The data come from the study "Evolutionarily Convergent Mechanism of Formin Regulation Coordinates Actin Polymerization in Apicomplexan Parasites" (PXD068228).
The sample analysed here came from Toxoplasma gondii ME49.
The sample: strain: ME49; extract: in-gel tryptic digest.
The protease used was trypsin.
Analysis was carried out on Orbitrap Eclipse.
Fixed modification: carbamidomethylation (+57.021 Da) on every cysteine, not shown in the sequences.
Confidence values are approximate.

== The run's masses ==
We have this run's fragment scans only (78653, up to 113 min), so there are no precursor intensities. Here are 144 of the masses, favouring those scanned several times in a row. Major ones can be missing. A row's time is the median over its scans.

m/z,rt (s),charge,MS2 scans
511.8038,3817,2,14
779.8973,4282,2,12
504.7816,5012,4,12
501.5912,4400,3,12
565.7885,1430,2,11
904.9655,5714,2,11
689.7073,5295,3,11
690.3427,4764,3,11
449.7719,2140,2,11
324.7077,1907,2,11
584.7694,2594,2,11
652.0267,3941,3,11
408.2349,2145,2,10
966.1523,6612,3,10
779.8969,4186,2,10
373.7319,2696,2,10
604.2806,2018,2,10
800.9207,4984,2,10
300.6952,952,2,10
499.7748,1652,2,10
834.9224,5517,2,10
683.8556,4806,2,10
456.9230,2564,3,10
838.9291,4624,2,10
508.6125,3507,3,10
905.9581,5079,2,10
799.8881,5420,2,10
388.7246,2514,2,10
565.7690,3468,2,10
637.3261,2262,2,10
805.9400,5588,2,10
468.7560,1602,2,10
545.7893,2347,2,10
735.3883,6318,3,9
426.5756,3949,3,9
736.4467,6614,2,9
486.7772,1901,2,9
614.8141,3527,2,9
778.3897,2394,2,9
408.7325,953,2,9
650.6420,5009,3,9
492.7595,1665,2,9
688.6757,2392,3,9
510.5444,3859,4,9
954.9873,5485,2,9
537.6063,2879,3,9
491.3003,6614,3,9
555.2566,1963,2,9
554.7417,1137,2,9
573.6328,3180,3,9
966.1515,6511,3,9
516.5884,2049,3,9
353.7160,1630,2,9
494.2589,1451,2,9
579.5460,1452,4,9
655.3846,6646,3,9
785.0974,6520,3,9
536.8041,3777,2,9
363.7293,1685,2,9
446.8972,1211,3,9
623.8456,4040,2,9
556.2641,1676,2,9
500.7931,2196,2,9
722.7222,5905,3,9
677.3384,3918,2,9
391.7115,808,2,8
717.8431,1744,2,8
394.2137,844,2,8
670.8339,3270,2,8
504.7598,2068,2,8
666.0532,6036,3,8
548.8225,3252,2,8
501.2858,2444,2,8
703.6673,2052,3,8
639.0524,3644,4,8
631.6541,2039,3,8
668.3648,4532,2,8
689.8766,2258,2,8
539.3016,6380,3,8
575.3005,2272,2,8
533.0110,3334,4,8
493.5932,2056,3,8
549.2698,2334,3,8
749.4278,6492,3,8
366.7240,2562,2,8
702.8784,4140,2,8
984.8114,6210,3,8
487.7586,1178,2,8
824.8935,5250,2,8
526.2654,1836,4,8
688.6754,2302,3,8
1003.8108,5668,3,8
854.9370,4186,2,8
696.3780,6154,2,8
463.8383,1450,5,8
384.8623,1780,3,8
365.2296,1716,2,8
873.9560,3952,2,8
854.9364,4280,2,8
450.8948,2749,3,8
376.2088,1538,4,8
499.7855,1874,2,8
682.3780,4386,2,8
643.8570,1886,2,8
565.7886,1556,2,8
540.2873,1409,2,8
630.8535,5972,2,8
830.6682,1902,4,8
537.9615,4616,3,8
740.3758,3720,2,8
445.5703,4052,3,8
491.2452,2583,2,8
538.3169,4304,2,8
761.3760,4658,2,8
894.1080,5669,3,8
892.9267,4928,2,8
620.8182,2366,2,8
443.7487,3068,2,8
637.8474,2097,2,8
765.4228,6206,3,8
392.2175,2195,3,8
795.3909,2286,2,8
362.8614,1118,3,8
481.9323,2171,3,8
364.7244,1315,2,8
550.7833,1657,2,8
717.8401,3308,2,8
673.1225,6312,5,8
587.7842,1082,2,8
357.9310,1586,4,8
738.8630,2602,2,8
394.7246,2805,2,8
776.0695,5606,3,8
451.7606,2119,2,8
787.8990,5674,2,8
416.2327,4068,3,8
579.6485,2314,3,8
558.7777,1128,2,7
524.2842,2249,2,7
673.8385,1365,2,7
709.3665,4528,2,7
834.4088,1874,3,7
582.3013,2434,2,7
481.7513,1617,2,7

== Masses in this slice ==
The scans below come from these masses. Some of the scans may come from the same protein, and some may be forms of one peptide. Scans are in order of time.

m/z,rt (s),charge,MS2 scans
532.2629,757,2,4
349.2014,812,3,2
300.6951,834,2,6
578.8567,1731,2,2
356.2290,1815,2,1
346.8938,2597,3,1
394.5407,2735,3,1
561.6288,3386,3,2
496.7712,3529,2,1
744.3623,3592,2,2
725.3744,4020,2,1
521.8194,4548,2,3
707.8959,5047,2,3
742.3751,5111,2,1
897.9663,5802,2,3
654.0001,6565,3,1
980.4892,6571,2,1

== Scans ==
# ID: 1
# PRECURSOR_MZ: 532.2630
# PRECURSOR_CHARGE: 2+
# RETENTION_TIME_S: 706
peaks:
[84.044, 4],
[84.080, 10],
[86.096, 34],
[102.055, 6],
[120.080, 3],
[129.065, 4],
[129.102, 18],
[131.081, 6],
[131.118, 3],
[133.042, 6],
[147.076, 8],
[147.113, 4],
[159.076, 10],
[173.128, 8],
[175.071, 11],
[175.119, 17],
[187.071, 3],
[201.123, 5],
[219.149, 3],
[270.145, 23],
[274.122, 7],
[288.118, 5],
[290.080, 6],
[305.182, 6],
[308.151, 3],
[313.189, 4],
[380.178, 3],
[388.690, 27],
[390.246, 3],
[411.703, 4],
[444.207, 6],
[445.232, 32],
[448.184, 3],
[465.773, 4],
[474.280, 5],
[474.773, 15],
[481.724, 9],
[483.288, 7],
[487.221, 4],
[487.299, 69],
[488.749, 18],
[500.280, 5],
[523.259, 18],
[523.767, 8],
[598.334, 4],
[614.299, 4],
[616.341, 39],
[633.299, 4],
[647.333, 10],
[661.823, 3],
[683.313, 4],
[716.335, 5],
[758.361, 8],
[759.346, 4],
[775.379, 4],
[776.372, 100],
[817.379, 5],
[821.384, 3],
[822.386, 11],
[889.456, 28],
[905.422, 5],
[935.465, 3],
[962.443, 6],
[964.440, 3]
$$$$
Shortlist:
#1 SSLCEPSKR	99%
Protein: O-acyltransferase WSD1 C-terminal domain-containing protein (TGME49_255980, S8GBI9)
Fragment annotation: y1 +R at 175.119 | y3 +SK at 390.246 | y4 +P at 487.299 | y5 +E at 616.341 | y6 +C at 776.372 | y6++ at 388.690 | y7 +L at 889.456 | y7++ at 445.232 | y8++ +S at 488.749 | b2 +SS at 175.071 | b4 +LC at 448.184 | y5-H2O at 598.334 | y6-H2O at 758.361 | y6-NH3 at 759.346 | y6-NH3++ at 380.178 | b3-H2O at 270.145 | a2 at 147.076 | p-H2O++ at 523.259 | int SL-CO at 173.128 | int SL at 201.123 | int LC at 274.122 | int CE at 290.080 | int PSK at 313.189 | imm. E-H2O at 84.044 | imm. K-NH3 at 84.080 | imm. L/I at 86.096 | imm. E at 102.055 | imm. C(cam) at 133.042

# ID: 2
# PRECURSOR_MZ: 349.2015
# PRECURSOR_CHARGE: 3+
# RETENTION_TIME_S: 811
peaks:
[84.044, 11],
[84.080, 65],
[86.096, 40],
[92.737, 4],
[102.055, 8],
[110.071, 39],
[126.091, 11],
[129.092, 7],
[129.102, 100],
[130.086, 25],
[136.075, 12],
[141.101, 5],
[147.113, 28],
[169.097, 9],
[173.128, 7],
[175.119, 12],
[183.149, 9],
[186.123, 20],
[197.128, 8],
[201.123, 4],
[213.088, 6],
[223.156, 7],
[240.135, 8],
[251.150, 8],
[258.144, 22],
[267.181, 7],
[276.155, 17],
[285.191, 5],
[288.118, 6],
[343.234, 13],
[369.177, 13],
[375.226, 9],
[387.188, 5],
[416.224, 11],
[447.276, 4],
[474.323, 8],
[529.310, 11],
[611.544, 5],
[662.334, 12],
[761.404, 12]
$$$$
Shortlist:
#1 VGKVDATVEK	90%
Protein: protein disulfide-isomerase (TGME49_249270, S8G9U7)
Fragment annotation: y1 +K at 147.113 | y2 +E at 276.155 | y3 +V at 375.226 | y6 +DAT at 662.334 | y7 +V at 761.404 | b3 +VGK at 285.191 | y1-NH3 at 130.086 | y2-H2O at 258.144 | b3-H2O at 267.181 | a2 at 129.102 | int DAT at 288.118 | int VDAT at 387.188 | imm. E-H2O at 84.044 | imm. K-NH3 at 84.080 | imm. E at 102.055

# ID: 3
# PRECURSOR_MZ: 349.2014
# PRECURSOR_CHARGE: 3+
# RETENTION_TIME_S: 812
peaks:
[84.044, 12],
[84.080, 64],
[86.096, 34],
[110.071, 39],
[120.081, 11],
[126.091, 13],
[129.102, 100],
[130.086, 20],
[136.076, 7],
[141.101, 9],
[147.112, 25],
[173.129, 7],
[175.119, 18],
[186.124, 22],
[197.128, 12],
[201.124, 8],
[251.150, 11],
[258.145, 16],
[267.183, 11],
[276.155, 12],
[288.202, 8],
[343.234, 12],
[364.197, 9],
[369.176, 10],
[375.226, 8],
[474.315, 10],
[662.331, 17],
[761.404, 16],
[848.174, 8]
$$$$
Same precursor as scan 2 and at about the same time. The peaks in common include that scan's y1, y2, y3, y6 and y7.
Shortlist:
#1 VGKVDATVEK	90%
Protein: protein disulfide-isomerase (TGME49_249270, S8G9U7)
Fragment annotation: y1 +K at 147.112 | y2 +E at 276.155 | y3 +V at 375.226 | y6 +DAT at 662.331 | y7 +V at 761.404 | y1-NH3 at 130.086 | y2-H2O at 258.145 | b3-H2O at 267.183 | a2 at 129.102 | int TV-CO at 173.129 | int GK at 186.124 | int TV at 201.124 | imm. E-H2O at 84.044 | imm. K-NH3 at 84.080

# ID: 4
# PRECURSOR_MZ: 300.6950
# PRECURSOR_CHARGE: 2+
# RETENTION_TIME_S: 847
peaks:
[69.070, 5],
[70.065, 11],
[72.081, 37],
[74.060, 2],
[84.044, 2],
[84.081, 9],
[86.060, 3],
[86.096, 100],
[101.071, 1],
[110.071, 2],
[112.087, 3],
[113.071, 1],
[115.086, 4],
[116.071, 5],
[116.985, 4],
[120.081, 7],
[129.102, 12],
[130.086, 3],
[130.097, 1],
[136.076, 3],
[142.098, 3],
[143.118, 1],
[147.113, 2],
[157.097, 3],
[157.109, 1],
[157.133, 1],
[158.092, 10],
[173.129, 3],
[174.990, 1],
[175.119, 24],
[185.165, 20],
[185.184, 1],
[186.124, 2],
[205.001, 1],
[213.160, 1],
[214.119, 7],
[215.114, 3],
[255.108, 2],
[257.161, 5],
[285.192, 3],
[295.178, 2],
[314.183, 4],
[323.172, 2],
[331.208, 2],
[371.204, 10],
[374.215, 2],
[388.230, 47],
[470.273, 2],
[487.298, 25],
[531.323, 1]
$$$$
Shortlist: no peptide assigned

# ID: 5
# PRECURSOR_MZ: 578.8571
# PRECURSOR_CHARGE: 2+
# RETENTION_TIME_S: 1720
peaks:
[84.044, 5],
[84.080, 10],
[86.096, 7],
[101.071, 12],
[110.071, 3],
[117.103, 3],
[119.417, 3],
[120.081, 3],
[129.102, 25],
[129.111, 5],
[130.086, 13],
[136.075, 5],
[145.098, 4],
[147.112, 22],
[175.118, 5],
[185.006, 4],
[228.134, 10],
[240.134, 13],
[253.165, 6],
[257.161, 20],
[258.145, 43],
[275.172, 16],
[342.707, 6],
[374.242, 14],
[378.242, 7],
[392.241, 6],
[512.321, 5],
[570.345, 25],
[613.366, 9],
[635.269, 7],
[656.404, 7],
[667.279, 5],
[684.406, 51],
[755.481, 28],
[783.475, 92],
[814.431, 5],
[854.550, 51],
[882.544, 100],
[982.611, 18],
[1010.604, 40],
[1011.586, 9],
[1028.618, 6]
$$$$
Shortlist:
#1 KILEREIQK	40%
#2 none of these	60%
Protein: Uncharacterized protein (TGME49_301200, A0A125YX95), if the peptide is right
Fragment annotation: y1 +K at 147.112 | y2 +Q at 275.172 | y8 at 1028.618 | b7 at 882.544 | b8 +Q at 1010.604 | y1-H2O at 129.102 | y1-NH3 at 130.086 | y2-H2O at 257.161 | y2-NH3 at 258.145 | y8-NH3 at 1011.586 | a7 at 854.550 | a8 at 982.611 | p-NH3++ at 570.345 | int ILER at 512.321 | imm. E-H2O at 84.044 | imm. K-NH3 at 84.080 | imm. L/I at 86.096 | imm. Q at 101.071

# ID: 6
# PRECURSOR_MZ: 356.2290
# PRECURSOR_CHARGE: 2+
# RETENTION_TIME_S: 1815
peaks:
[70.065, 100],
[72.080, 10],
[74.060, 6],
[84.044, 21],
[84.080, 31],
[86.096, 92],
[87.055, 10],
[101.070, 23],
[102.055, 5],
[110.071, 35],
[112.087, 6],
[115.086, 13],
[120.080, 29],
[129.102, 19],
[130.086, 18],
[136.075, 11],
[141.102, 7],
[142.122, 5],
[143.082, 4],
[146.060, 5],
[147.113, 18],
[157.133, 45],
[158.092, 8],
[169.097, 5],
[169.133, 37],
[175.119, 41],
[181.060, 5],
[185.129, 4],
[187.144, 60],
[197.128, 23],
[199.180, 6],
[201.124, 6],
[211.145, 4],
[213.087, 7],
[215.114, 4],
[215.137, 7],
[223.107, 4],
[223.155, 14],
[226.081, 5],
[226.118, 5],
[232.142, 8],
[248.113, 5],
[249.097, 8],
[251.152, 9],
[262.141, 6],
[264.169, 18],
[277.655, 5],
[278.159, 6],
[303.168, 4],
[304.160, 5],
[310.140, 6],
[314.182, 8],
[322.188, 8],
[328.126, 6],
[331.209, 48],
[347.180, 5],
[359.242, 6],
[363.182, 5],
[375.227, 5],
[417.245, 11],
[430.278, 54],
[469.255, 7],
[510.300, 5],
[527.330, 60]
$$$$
Shortlist:
#1 AIPVVGR	85%
#2 none of these	15%
Protein: O-acyltransferase WSD1 C-terminal domain-containing protein (TGME49_255980, S8GBI9)
Fragment annotation: y1 +R at 175.119 | y2 +G at 232.142 | y3 +V at 331.209 | y4 +V at 430.278 | y5 +P at 527.330 | y5++ at 264.169 | b2 +AI at 185.129 | y1-NH3 at 158.092 | y2-NH3 at 215.114 | y3-NH3 at 314.182 | y5-NH3 at 510.300 | a2 at 157.133 | int PV-CO at 169.133 | int PV at 197.128 | int IP at 211.145 | imm. P at 70.065 | imm. V at 72.080 | imm. L/I at 86.096 | imm. R-NH3 at 112.087

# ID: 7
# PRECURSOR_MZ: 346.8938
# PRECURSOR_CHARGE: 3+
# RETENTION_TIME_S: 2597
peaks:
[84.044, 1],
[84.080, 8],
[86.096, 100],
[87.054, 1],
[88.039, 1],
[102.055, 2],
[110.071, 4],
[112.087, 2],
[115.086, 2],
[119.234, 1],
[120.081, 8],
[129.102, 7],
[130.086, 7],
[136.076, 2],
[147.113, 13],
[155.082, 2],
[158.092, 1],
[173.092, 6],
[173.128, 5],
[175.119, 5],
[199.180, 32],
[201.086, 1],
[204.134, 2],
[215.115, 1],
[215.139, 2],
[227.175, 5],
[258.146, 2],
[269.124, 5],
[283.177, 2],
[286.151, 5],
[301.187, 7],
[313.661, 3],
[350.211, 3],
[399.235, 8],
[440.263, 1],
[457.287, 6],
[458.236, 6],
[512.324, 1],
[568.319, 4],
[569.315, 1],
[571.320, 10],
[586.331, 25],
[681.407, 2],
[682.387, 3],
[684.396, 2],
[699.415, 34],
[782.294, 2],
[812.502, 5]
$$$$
Shortlist:
#1 LLLLERPGK	99%
Protein: Dolichol-phosphate mannosyltransferase subunit 1 (TGME49_277970, S8GAL8)
Fragment annotation: y1 +K at 147.113 | y2 +G at 204.134 | y3 +P at 301.187 | y4 +R at 457.287 | y5 +E at 586.331 | y6 +L at 699.415 | y6++ at 350.211 | y7 +L at 812.502 | b2 +LL at 227.175 | y1-H2O at 129.102 | y1-NH3 at 130.086 | y3-H2O at 283.177 | y4-NH3 at 440.263 | y5-H2O at 568.319 | y6-H2O at 681.407 | y6-NH3 at 682.387 | a2 at 199.180 | int PG at 155.082 | int ER at 286.151 | int LER at 399.235 | imm. E-H2O at 84.044 | imm. K-NH3 at 84.080 | imm. L/I at 86.096 | imm. E at 102.055 | imm. R-NH3 at 112.087

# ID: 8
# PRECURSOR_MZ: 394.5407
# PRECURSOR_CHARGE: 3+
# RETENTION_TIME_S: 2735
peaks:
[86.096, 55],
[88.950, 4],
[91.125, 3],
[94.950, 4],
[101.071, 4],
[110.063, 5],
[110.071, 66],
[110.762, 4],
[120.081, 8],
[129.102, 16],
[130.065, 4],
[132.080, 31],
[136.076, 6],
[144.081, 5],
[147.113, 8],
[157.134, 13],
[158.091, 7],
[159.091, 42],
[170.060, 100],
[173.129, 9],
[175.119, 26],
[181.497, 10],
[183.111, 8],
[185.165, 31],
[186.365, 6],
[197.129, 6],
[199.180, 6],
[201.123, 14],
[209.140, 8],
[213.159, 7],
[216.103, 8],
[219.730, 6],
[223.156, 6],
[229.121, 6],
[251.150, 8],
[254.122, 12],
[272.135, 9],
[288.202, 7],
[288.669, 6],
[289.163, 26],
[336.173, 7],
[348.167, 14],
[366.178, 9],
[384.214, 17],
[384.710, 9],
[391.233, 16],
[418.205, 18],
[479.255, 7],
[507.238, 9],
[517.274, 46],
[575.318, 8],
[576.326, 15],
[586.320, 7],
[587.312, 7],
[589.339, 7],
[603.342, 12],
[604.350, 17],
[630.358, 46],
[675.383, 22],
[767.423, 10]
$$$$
Shortlist:
#1 WEVHLVENR	99%
Protein: O-acyltransferase WSD1 C-terminal domain-containing protein (TGME49_255980, S8GBI9)
Fragment annotation: y1 +R at 175.119 | y2 +N at 289.163 | y3 +E at 418.205 | y4 +V at 517.274 | y5 +L at 630.358 | y6 +H at 767.423 | y6++ at 384.214 | y1-NH3 at 158.091 | y2-NH3 at 272.135 | int LV-CO at 185.165 | int LV at 213.159 | int HL-CO at 223.156 | int HL at 251.150 | int EVH-H2O at 348.167 | int EVH at 366.178 | imm. L/I at 86.096 | imm. H at 110.071 | imm. W at 159.091

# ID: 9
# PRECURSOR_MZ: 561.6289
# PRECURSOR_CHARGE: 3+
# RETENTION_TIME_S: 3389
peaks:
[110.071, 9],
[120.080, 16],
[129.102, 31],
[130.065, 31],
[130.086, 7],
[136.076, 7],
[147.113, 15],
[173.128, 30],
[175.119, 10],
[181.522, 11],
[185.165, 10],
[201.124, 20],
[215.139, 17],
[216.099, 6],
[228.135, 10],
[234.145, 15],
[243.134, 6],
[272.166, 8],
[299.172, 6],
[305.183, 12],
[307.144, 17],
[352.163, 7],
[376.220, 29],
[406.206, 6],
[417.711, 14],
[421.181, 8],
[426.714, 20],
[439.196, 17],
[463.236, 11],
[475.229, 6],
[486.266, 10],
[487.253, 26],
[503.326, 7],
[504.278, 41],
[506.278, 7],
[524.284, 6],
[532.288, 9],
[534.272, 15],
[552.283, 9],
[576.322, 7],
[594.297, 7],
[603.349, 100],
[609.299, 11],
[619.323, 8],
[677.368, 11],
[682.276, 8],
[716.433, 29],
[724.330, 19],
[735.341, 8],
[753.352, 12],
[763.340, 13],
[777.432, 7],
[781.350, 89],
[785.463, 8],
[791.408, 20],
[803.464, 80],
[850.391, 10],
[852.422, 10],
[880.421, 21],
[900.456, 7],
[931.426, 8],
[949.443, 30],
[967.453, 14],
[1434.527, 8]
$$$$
Shortlist:
#1 VDHSIGDGVSLVQAASK	99%
Protein: O-acyltransferase WSD1 C-terminal domain-containing protein (TGME49_255980, S8GBI9)
Fragment annotation: y1 +K at 147.113 | y2 +S at 234.145 | y3 +A at 305.183 | y4 +A at 376.220 | y5 +Q at 504.278 | y6 +V at 603.349 | y7 +L at 716.433 | y8 +S at 803.464 | b3 +VDH at 352.163 | b4 +S at 439.196 | b5 +I at 552.283 | b6 +G at 609.299 | b7 +D at 724.330 | b8 +G at 781.350 | b9 +V at 880.421 | b10 +S at 967.453 | y1-H2O at 129.102 | y1-NH3 at 130.086 | y5-H2O at 486.266 | y5-NH3 at 487.253 | y8-H2O at 785.463 | b4-H2O at 421.181 | b5-H2O at 534.272 | b8-H2O at 763.340 | b10-H2O at 949.443 | b10-H2O++ at 475.229 | a5 at 524.284 | a8 at 753.352 | a9 at 852.422 | int SI-CO at 173.128 | int SI at 201.124 | int VQ at 228.135 | int VQA at 299.172 | imm. H at 110.071

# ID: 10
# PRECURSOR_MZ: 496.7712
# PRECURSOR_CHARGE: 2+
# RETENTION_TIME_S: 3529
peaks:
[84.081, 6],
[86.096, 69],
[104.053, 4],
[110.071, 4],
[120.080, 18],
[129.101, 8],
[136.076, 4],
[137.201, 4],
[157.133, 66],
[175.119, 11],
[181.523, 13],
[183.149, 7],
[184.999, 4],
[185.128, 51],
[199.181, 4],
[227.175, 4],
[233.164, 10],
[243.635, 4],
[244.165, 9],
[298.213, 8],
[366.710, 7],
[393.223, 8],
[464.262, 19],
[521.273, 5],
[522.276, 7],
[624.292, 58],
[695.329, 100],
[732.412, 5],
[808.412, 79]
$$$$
Shortlist:
#1 ALLACAFAR	99%
Protein: O-acyltransferase WSD1 C-terminal domain-containing protein (TGME49_255980, S8GBI9)
Fragment annotation: y1 +R at 175.119 | y3 +FA at 393.223 | y4 +A at 464.262 | y5 +C at 624.292 | y6 +A at 695.329 | y7 +L at 808.412 | b2 +AL at 185.128 | b3 +L at 298.213 | a2 at 157.133 | int LL-CO at 199.181 | int LL at 227.175 | imm. L/I at 86.096 | imm. F at 120.080

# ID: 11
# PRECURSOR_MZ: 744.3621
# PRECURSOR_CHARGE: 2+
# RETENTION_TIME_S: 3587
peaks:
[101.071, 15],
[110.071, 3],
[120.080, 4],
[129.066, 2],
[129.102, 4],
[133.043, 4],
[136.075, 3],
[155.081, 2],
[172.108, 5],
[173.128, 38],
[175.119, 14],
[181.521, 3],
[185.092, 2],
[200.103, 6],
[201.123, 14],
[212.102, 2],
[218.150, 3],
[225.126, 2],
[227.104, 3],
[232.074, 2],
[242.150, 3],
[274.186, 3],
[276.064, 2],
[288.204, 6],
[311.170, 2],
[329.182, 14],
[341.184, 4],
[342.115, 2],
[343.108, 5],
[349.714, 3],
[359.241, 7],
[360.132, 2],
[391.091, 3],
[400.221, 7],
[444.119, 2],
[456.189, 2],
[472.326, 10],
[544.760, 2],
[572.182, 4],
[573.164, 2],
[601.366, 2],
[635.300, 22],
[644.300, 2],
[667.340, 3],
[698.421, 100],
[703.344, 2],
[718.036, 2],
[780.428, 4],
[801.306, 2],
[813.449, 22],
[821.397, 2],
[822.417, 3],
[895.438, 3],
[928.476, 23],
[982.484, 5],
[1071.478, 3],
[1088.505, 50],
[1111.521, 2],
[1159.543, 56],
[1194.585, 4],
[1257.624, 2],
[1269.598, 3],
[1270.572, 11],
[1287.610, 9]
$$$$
Shortlist:
#1 SLQACDDPELALR	99%
Protein: O-acyltransferase WSD1 C-terminal domain-containing protein (TGME49_255980, S8GBI9)
Fragment annotation: y1 +R at 175.119 | y2 +L at 288.204 | y3 +A at 359.241 | y4 +L at 472.326 | y5 +E at 601.366 | y6 +P at 698.421 | y6++ at 349.714 | y7 +D at 813.449 | y8 +D at 928.476 | y9 +C at 1088.505 | y9++ at 544.760 | y10 +A at 1159.543 | y11 +Q at 1287.610 | y11++ at 644.300 | b2 +SL at 201.123 | b3 +Q at 329.182 | b4 +A at 400.221 | y9-NH3 at 1071.478 | y11-H2O at 1269.598 | y11-NH3 at 1270.572 | y11-H2O++ at 635.300 | b3-H2O at 311.170 | a2 at 173.128 | int QA-CO at 172.108 | int QA at 200.103 | int PE at 227.104 | int AC at 232.074 | int LQ at 242.150 | int CD at 276.064 | int QAC at 360.132 | int CDD at 391.091 | imm. Q at 101.071 | imm. C(cam) at 133.043

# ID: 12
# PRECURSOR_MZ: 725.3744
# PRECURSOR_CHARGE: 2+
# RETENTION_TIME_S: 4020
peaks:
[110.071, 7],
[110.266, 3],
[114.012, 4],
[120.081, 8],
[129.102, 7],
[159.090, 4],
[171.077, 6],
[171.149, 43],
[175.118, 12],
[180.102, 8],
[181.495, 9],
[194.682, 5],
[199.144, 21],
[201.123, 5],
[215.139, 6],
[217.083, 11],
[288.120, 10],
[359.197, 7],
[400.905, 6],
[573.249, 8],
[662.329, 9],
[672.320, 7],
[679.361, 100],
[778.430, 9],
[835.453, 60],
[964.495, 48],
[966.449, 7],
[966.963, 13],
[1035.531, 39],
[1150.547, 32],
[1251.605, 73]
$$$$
Shortlist:
#1 VVTDAEGVPLYMR	99%
Protein: O-acyltransferase WSD1 C-terminal domain-containing protein (TGME49_255980, S8GBI9)
Fragment annotation: y1 +R at 175.118 | y5 at 679.361 | y6 +V at 778.430 | y7 +G at 835.453 | y8 +E at 964.495 | y9 +A at 1035.531 | y11 +TD at 1251.605 | b2 +VV at 199.144 | b7 at 672.320 | y5-NH3 at 662.329 | a2 at 171.149 | int VT at 201.123 | int TD at 217.083 | int TDA at 288.120

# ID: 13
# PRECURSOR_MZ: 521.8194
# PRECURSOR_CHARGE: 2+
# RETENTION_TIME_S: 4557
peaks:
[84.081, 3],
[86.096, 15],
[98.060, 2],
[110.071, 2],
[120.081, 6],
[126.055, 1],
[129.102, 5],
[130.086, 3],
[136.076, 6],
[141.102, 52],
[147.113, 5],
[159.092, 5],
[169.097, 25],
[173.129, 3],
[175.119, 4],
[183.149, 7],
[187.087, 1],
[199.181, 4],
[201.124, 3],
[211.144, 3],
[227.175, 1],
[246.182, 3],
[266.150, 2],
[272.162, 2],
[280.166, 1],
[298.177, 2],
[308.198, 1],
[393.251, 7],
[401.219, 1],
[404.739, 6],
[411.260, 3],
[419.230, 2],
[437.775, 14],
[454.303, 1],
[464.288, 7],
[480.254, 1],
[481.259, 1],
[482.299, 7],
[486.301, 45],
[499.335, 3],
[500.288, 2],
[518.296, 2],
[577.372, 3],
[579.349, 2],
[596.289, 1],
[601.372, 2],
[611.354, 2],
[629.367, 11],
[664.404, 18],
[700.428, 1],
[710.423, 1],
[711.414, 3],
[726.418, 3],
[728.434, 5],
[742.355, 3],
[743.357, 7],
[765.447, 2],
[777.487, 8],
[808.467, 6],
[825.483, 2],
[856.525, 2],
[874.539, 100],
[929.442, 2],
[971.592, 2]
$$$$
Shortlist:
#1 APPISLAFVK	99%
Protein: O-acyltransferase WSD1 C-terminal domain-containing protein (TGME49_255980, S8GBI9)
Fragment annotation: y1 +K at 147.113 | y2 +V at 246.182 | y3 +F at 393.251 | y4 +A at 464.288 | y5 +L at 577.372 | y6 +S at 664.404 | y7 +I at 777.487 | y8 +P at 874.539 | y8++ at 437.775 | y9 +P at 971.592 | y9++ at 486.301 | b2 +AP at 169.097 | b3 +P at 266.150 | b6 +ISL at 579.349 | y1-H2O at 129.102 | y1-NH3 at 130.086 | y8-H2O at 856.525 | a2 at 141.102 | int IS-CO at 173.129 | int PI-CO at 183.149 | int IS at 201.124 | int PI at 211.144 | int SLA at 272.162 | int PIS-H2O at 280.166 | int PIS at 298.177 | int PPI at 308.198 | int PISL at 411.260 | int SLAF at 419.230 | int PISLA at 482.299 | int PISLAF at 629.367 | imm. K-NH3 at 84.081 | imm. L/I at 86.096 | imm. F at 120.081

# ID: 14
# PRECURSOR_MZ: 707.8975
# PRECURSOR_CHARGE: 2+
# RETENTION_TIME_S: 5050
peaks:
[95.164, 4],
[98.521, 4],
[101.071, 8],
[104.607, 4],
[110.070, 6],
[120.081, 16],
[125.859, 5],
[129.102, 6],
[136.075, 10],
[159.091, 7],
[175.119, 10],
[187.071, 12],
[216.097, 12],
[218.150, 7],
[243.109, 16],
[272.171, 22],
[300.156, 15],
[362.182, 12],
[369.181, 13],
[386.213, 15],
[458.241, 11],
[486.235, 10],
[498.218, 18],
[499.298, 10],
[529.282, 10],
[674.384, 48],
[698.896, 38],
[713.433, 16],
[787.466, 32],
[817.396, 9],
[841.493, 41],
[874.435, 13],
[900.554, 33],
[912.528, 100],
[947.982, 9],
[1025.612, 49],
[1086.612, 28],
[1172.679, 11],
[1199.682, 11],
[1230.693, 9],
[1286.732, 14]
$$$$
Shortlist:
#1 GANFLAQTLLNPR	99%
Protein: Dolichol-phosphate mannosyltransferase subunit 1 (TGME49_277970, S8GAL8)
Fragment annotation: y1 +R at 175.119 | y2 +P at 272.171 | y3 +N at 386.213 | y4 +L at 499.298 | y6 +TL at 713.433 | y7 +Q at 841.493 | y8 +A at 912.528 | y9 +L at 1025.612 | y10 +F at 1172.679 | y11 +N at 1286.732 | b3 +GAN at 243.109 | b5-NH3 at 486.235 | a2 at 101.071 | imm. F at 120.081

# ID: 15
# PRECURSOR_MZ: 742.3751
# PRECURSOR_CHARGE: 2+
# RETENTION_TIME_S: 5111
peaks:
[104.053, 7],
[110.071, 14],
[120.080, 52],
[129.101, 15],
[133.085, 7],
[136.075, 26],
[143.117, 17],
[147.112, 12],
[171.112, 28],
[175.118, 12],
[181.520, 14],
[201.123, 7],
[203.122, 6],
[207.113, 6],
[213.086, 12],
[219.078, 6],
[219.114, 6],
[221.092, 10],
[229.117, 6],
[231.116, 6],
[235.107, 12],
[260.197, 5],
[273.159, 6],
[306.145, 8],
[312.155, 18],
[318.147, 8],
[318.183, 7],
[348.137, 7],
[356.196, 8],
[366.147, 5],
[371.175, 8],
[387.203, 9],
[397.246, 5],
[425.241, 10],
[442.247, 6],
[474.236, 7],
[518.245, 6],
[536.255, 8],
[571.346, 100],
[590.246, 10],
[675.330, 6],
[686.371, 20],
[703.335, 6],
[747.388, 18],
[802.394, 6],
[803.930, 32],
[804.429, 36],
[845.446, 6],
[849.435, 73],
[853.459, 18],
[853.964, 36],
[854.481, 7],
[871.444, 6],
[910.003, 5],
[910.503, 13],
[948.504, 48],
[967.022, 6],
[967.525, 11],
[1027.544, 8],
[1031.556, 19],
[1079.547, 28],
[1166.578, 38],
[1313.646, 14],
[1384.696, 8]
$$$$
Shortlist:
#1 VAFSMVYDPDVIK	90%
Protein: O-acyltransferase WSD1 C-terminal domain-containing protein (TGME49_255980, S8GBI9)
Fragment annotation: y1 +K at 147.112 | y2 +I at 260.197 | y5 +PDV at 571.346 | y6 +D at 686.371 | y7 +Y at 849.435 | y8 +V at 948.504 | y9 +M at 1079.547 | y10 +S at 1166.578 | y11 +F at 1313.646 | y12 +A at 1384.696 | b2 +VA at 171.112 | b3 +F at 318.183 | b5 +SM at 536.255 | y1-H2O at 129.101 | b4-H2O at 387.203 | b5-H2O at 518.245 | a2 at 143.117 | int MV-CO at 203.122 | int FS-CO at 207.113 | int DP at 213.086 | int SM at 219.078 | int AF at 219.114 | int MV at 231.116 | int FS at 235.107 | int AFS at 306.145 | int PDV at 312.155 | int SMV at 318.147 | int FSM-H2O at 348.137 | int FSM at 366.147 | int PDVI at 425.241 | imm. M at 104.053 | imm. F at 120.080 | imm. Y at 136.075

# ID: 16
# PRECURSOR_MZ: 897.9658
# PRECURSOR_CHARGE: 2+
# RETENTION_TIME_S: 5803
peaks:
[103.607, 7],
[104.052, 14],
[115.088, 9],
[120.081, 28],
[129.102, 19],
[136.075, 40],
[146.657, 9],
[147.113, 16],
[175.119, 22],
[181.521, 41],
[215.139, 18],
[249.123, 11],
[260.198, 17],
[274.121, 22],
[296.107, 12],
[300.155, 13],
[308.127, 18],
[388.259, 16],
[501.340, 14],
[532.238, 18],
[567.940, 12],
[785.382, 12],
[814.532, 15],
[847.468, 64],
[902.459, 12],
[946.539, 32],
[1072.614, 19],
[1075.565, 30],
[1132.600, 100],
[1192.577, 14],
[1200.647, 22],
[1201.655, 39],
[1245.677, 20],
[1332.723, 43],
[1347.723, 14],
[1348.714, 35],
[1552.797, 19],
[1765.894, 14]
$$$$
Shortlist:
#1 ELGYSIGEVPITFVDR	99%
Protein: Dolichol-phosphate mannosyltransferase subunit 1 (TGME49_277970, S8GAL8)
Fragment annotation: y1 +R at 175.119 | y7 at 847.468 | y8 +V at 946.539 | y9 +E at 1075.565 | y10 +G at 1132.600 | y11 +I at 1245.677 | y12 +S at 1332.723 | y14 +GY at 1552.797 | b3 +ELG at 300.155 | b5-H2O at 532.238 | a2 at 215.139 | int TF at 249.123 | imm. F at 120.081 | imm. Y at 136.075

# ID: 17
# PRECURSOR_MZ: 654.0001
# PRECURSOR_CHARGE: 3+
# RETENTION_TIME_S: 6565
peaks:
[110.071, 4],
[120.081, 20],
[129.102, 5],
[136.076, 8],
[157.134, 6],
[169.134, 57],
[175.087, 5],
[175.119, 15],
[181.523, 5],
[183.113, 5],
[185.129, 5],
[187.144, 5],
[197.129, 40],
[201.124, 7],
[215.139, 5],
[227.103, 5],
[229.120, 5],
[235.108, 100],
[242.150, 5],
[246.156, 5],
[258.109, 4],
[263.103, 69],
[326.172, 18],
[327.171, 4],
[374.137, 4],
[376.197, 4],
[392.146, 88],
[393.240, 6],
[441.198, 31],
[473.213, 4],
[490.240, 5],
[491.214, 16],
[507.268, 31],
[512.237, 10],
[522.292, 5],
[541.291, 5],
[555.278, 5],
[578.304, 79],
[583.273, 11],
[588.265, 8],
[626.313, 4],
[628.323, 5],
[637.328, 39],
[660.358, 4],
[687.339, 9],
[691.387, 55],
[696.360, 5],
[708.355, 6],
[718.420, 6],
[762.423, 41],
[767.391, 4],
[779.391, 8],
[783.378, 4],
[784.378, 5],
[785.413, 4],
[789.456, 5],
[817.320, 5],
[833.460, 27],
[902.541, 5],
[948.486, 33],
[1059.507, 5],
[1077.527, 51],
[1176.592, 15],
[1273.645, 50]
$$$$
Shortlist:
#1 DFEVPVPVEDAALANFAR	99%
Protein: O-acyltransferase WSD1 C-terminal domain-containing protein (TGME49_255980, S8GBI9)
Fragment annotation: y1 +R at 175.119 | y2 +A at 246.156 | y4 +NF at 507.268 | y5 +A at 578.304 | y6 +L at 691.387 | y7 +A at 762.423 | y8 +A at 833.460 | y9 +D at 948.486 | y10 +E at 1077.527 | y11 +V at 1176.592 | y12 +P at 1273.645 | y12++ at 637.328 | b2 +DF at 263.103 | b3 +E at 392.146 | b4 +V at 491.214 | b5 +P at 588.265 | b6 +V at 687.339 | b7 +P at 784.378 | y3-NH3 at 376.197 | y4-NH3 at 490.240 | y10-H2O at 1059.507 | y12-H2O++ at 628.323 | b3-H2O at 374.137 | a2 at 235.108 | int AL-CO at 157.134 | int VP-CO at 169.134 | int AL at 185.129 | int VP at 197.129 | int EV-CO at 201.124 | int EV at 229.120 | int EVP at 326.172 | int PVED at 441.198 | int PVEDA at 512.237 | int PVPVE at 522.292 | int PVEDAA at 583.273 | imm. F at 120.081
Likely also present: QETEEEAIQLASLVFPR/3 at m/z 654.01, with b2 at 258.109 | y6 at 718.420 | y7 at 789.456 | b7 at 817.320 | y8 at 902.541

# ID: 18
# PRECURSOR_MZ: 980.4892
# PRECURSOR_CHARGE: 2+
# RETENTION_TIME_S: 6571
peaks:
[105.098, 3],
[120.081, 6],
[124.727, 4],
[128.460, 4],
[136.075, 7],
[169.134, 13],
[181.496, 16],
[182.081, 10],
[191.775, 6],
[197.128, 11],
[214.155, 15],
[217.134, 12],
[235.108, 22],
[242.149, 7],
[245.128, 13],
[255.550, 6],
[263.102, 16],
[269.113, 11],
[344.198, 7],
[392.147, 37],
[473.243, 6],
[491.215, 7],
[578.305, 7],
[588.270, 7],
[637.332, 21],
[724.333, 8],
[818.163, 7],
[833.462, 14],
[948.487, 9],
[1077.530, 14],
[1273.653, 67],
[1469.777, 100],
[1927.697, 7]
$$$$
Same neutral mass as scan 17, at another charge and at about the same time. The peaks in common include scan 17's b4, b5, y5, y8, y9, y10, y12 and y12++.
Shortlist:
#1 DFEVPVPVEDAALANFAR	90%
Protein: O-acyltransferase WSD1 C-terminal domain-containing protein (TGME49_255980, S8GBI9)
Fragment annotation: y5 at 578.305 | y8 +AAL at 833.462 | y9 +D at 948.487 | y10 +E at 1077.530 | y12 +PV at 1273.653 | y12++ at 637.332 | y14 +PV at 1469.777 | b2 +DF at 263.102 | b3 +E at 392.147 | b4 +V at 491.215 | b5 +P at 588.270 | a2 at 235.108 | int VP-CO at 169.134 | int VP at 197.128 | int FEVP at 473.243 | imm. F at 120.081

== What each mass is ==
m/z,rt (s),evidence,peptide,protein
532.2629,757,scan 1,SSLCEPSKR,O-acyltransferase WSD1 C-terminal domain-containing protein (S8GBI9)
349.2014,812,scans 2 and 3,VGKVDATVEK,protein disulfide-isomerase (S8G9U7)
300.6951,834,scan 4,no label,-
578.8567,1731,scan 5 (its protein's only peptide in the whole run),KILEREIQK (only a guess),"Uncharacterized protein (A0A125YX95), if the peptide is right (rests on one peptide)"
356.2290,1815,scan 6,AIPVVGR,O-acyltransferase WSD1 C-terminal domain-containing protein (S8GBI9)
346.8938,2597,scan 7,LLLLERPGK,Dolichol-phosphate mannosyltransferase subunit 1 (S8GAL8)
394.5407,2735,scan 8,WEVHLVENR,O-acyltransferase WSD1 C-terminal domain-containing protein (S8GBI9)
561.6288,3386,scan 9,VDHSIGDGVSLVQAASK,O-acyltransferase WSD1 C-terminal domain-containing protein (S8GBI9)
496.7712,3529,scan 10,ALLACAFAR,O-acyltransferase WSD1 C-terminal domain-containing protein (S8GBI9)
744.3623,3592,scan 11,SLQACDDPELALR,O-acyltransferase WSD1 C-terminal domain-containing protein (S8GBI9)
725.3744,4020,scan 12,VVTDAEGVPLYMR,O-acyltransferase WSD1 C-terminal domain-containing protein (S8GBI9)
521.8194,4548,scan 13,APPISLAFVK,O-acyltransferase WSD1 C-terminal domain-containing protein (S8GBI9)
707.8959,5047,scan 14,GANFLAQTLLNPR,Dolichol-phosphate mannosyltransferase subunit 1 (S8GAL8)
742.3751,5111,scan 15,VAFSMVYDPDVIK,O-acyltransferase WSD1 C-terminal domain-containing protein (S8GBI9)
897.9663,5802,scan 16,ELGYSIGEVPITFVDR,Dolichol-phosphate mannosyltransferase subunit 1 (S8GAL8)
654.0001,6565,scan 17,DFEVPVPVEDAALANFAR,O-acyltransferase WSD1 C-terminal domain-containing protein (S8GBI9)
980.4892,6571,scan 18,DFEVPVPVEDAALANFAR,O-acyltransferase WSD1 C-terminal domain-containing protein (S8GBI9)

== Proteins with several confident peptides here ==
- Scans 1, 6, 8, 9, 10, 11, 12, 13, 15, 17 and 18: 10 peptides of O-acyltransferase WSD1 C-terminal domain-containing protein (TGME49_255980, S8GBI9). These scans cover residues 6-14, 177-183, 229-237, 297-326, 431-440, 487-508, 620-632 and 651-668 of its 670 residues.
- Scans 7, 14 and 16: 3 peptides of Dolichol-phosphate mannosyltransferase subunit 1 (TGME49_277970, S8GAL8). These scans cover residues 68-76, 148-160 and 200-215 of its 241 residues.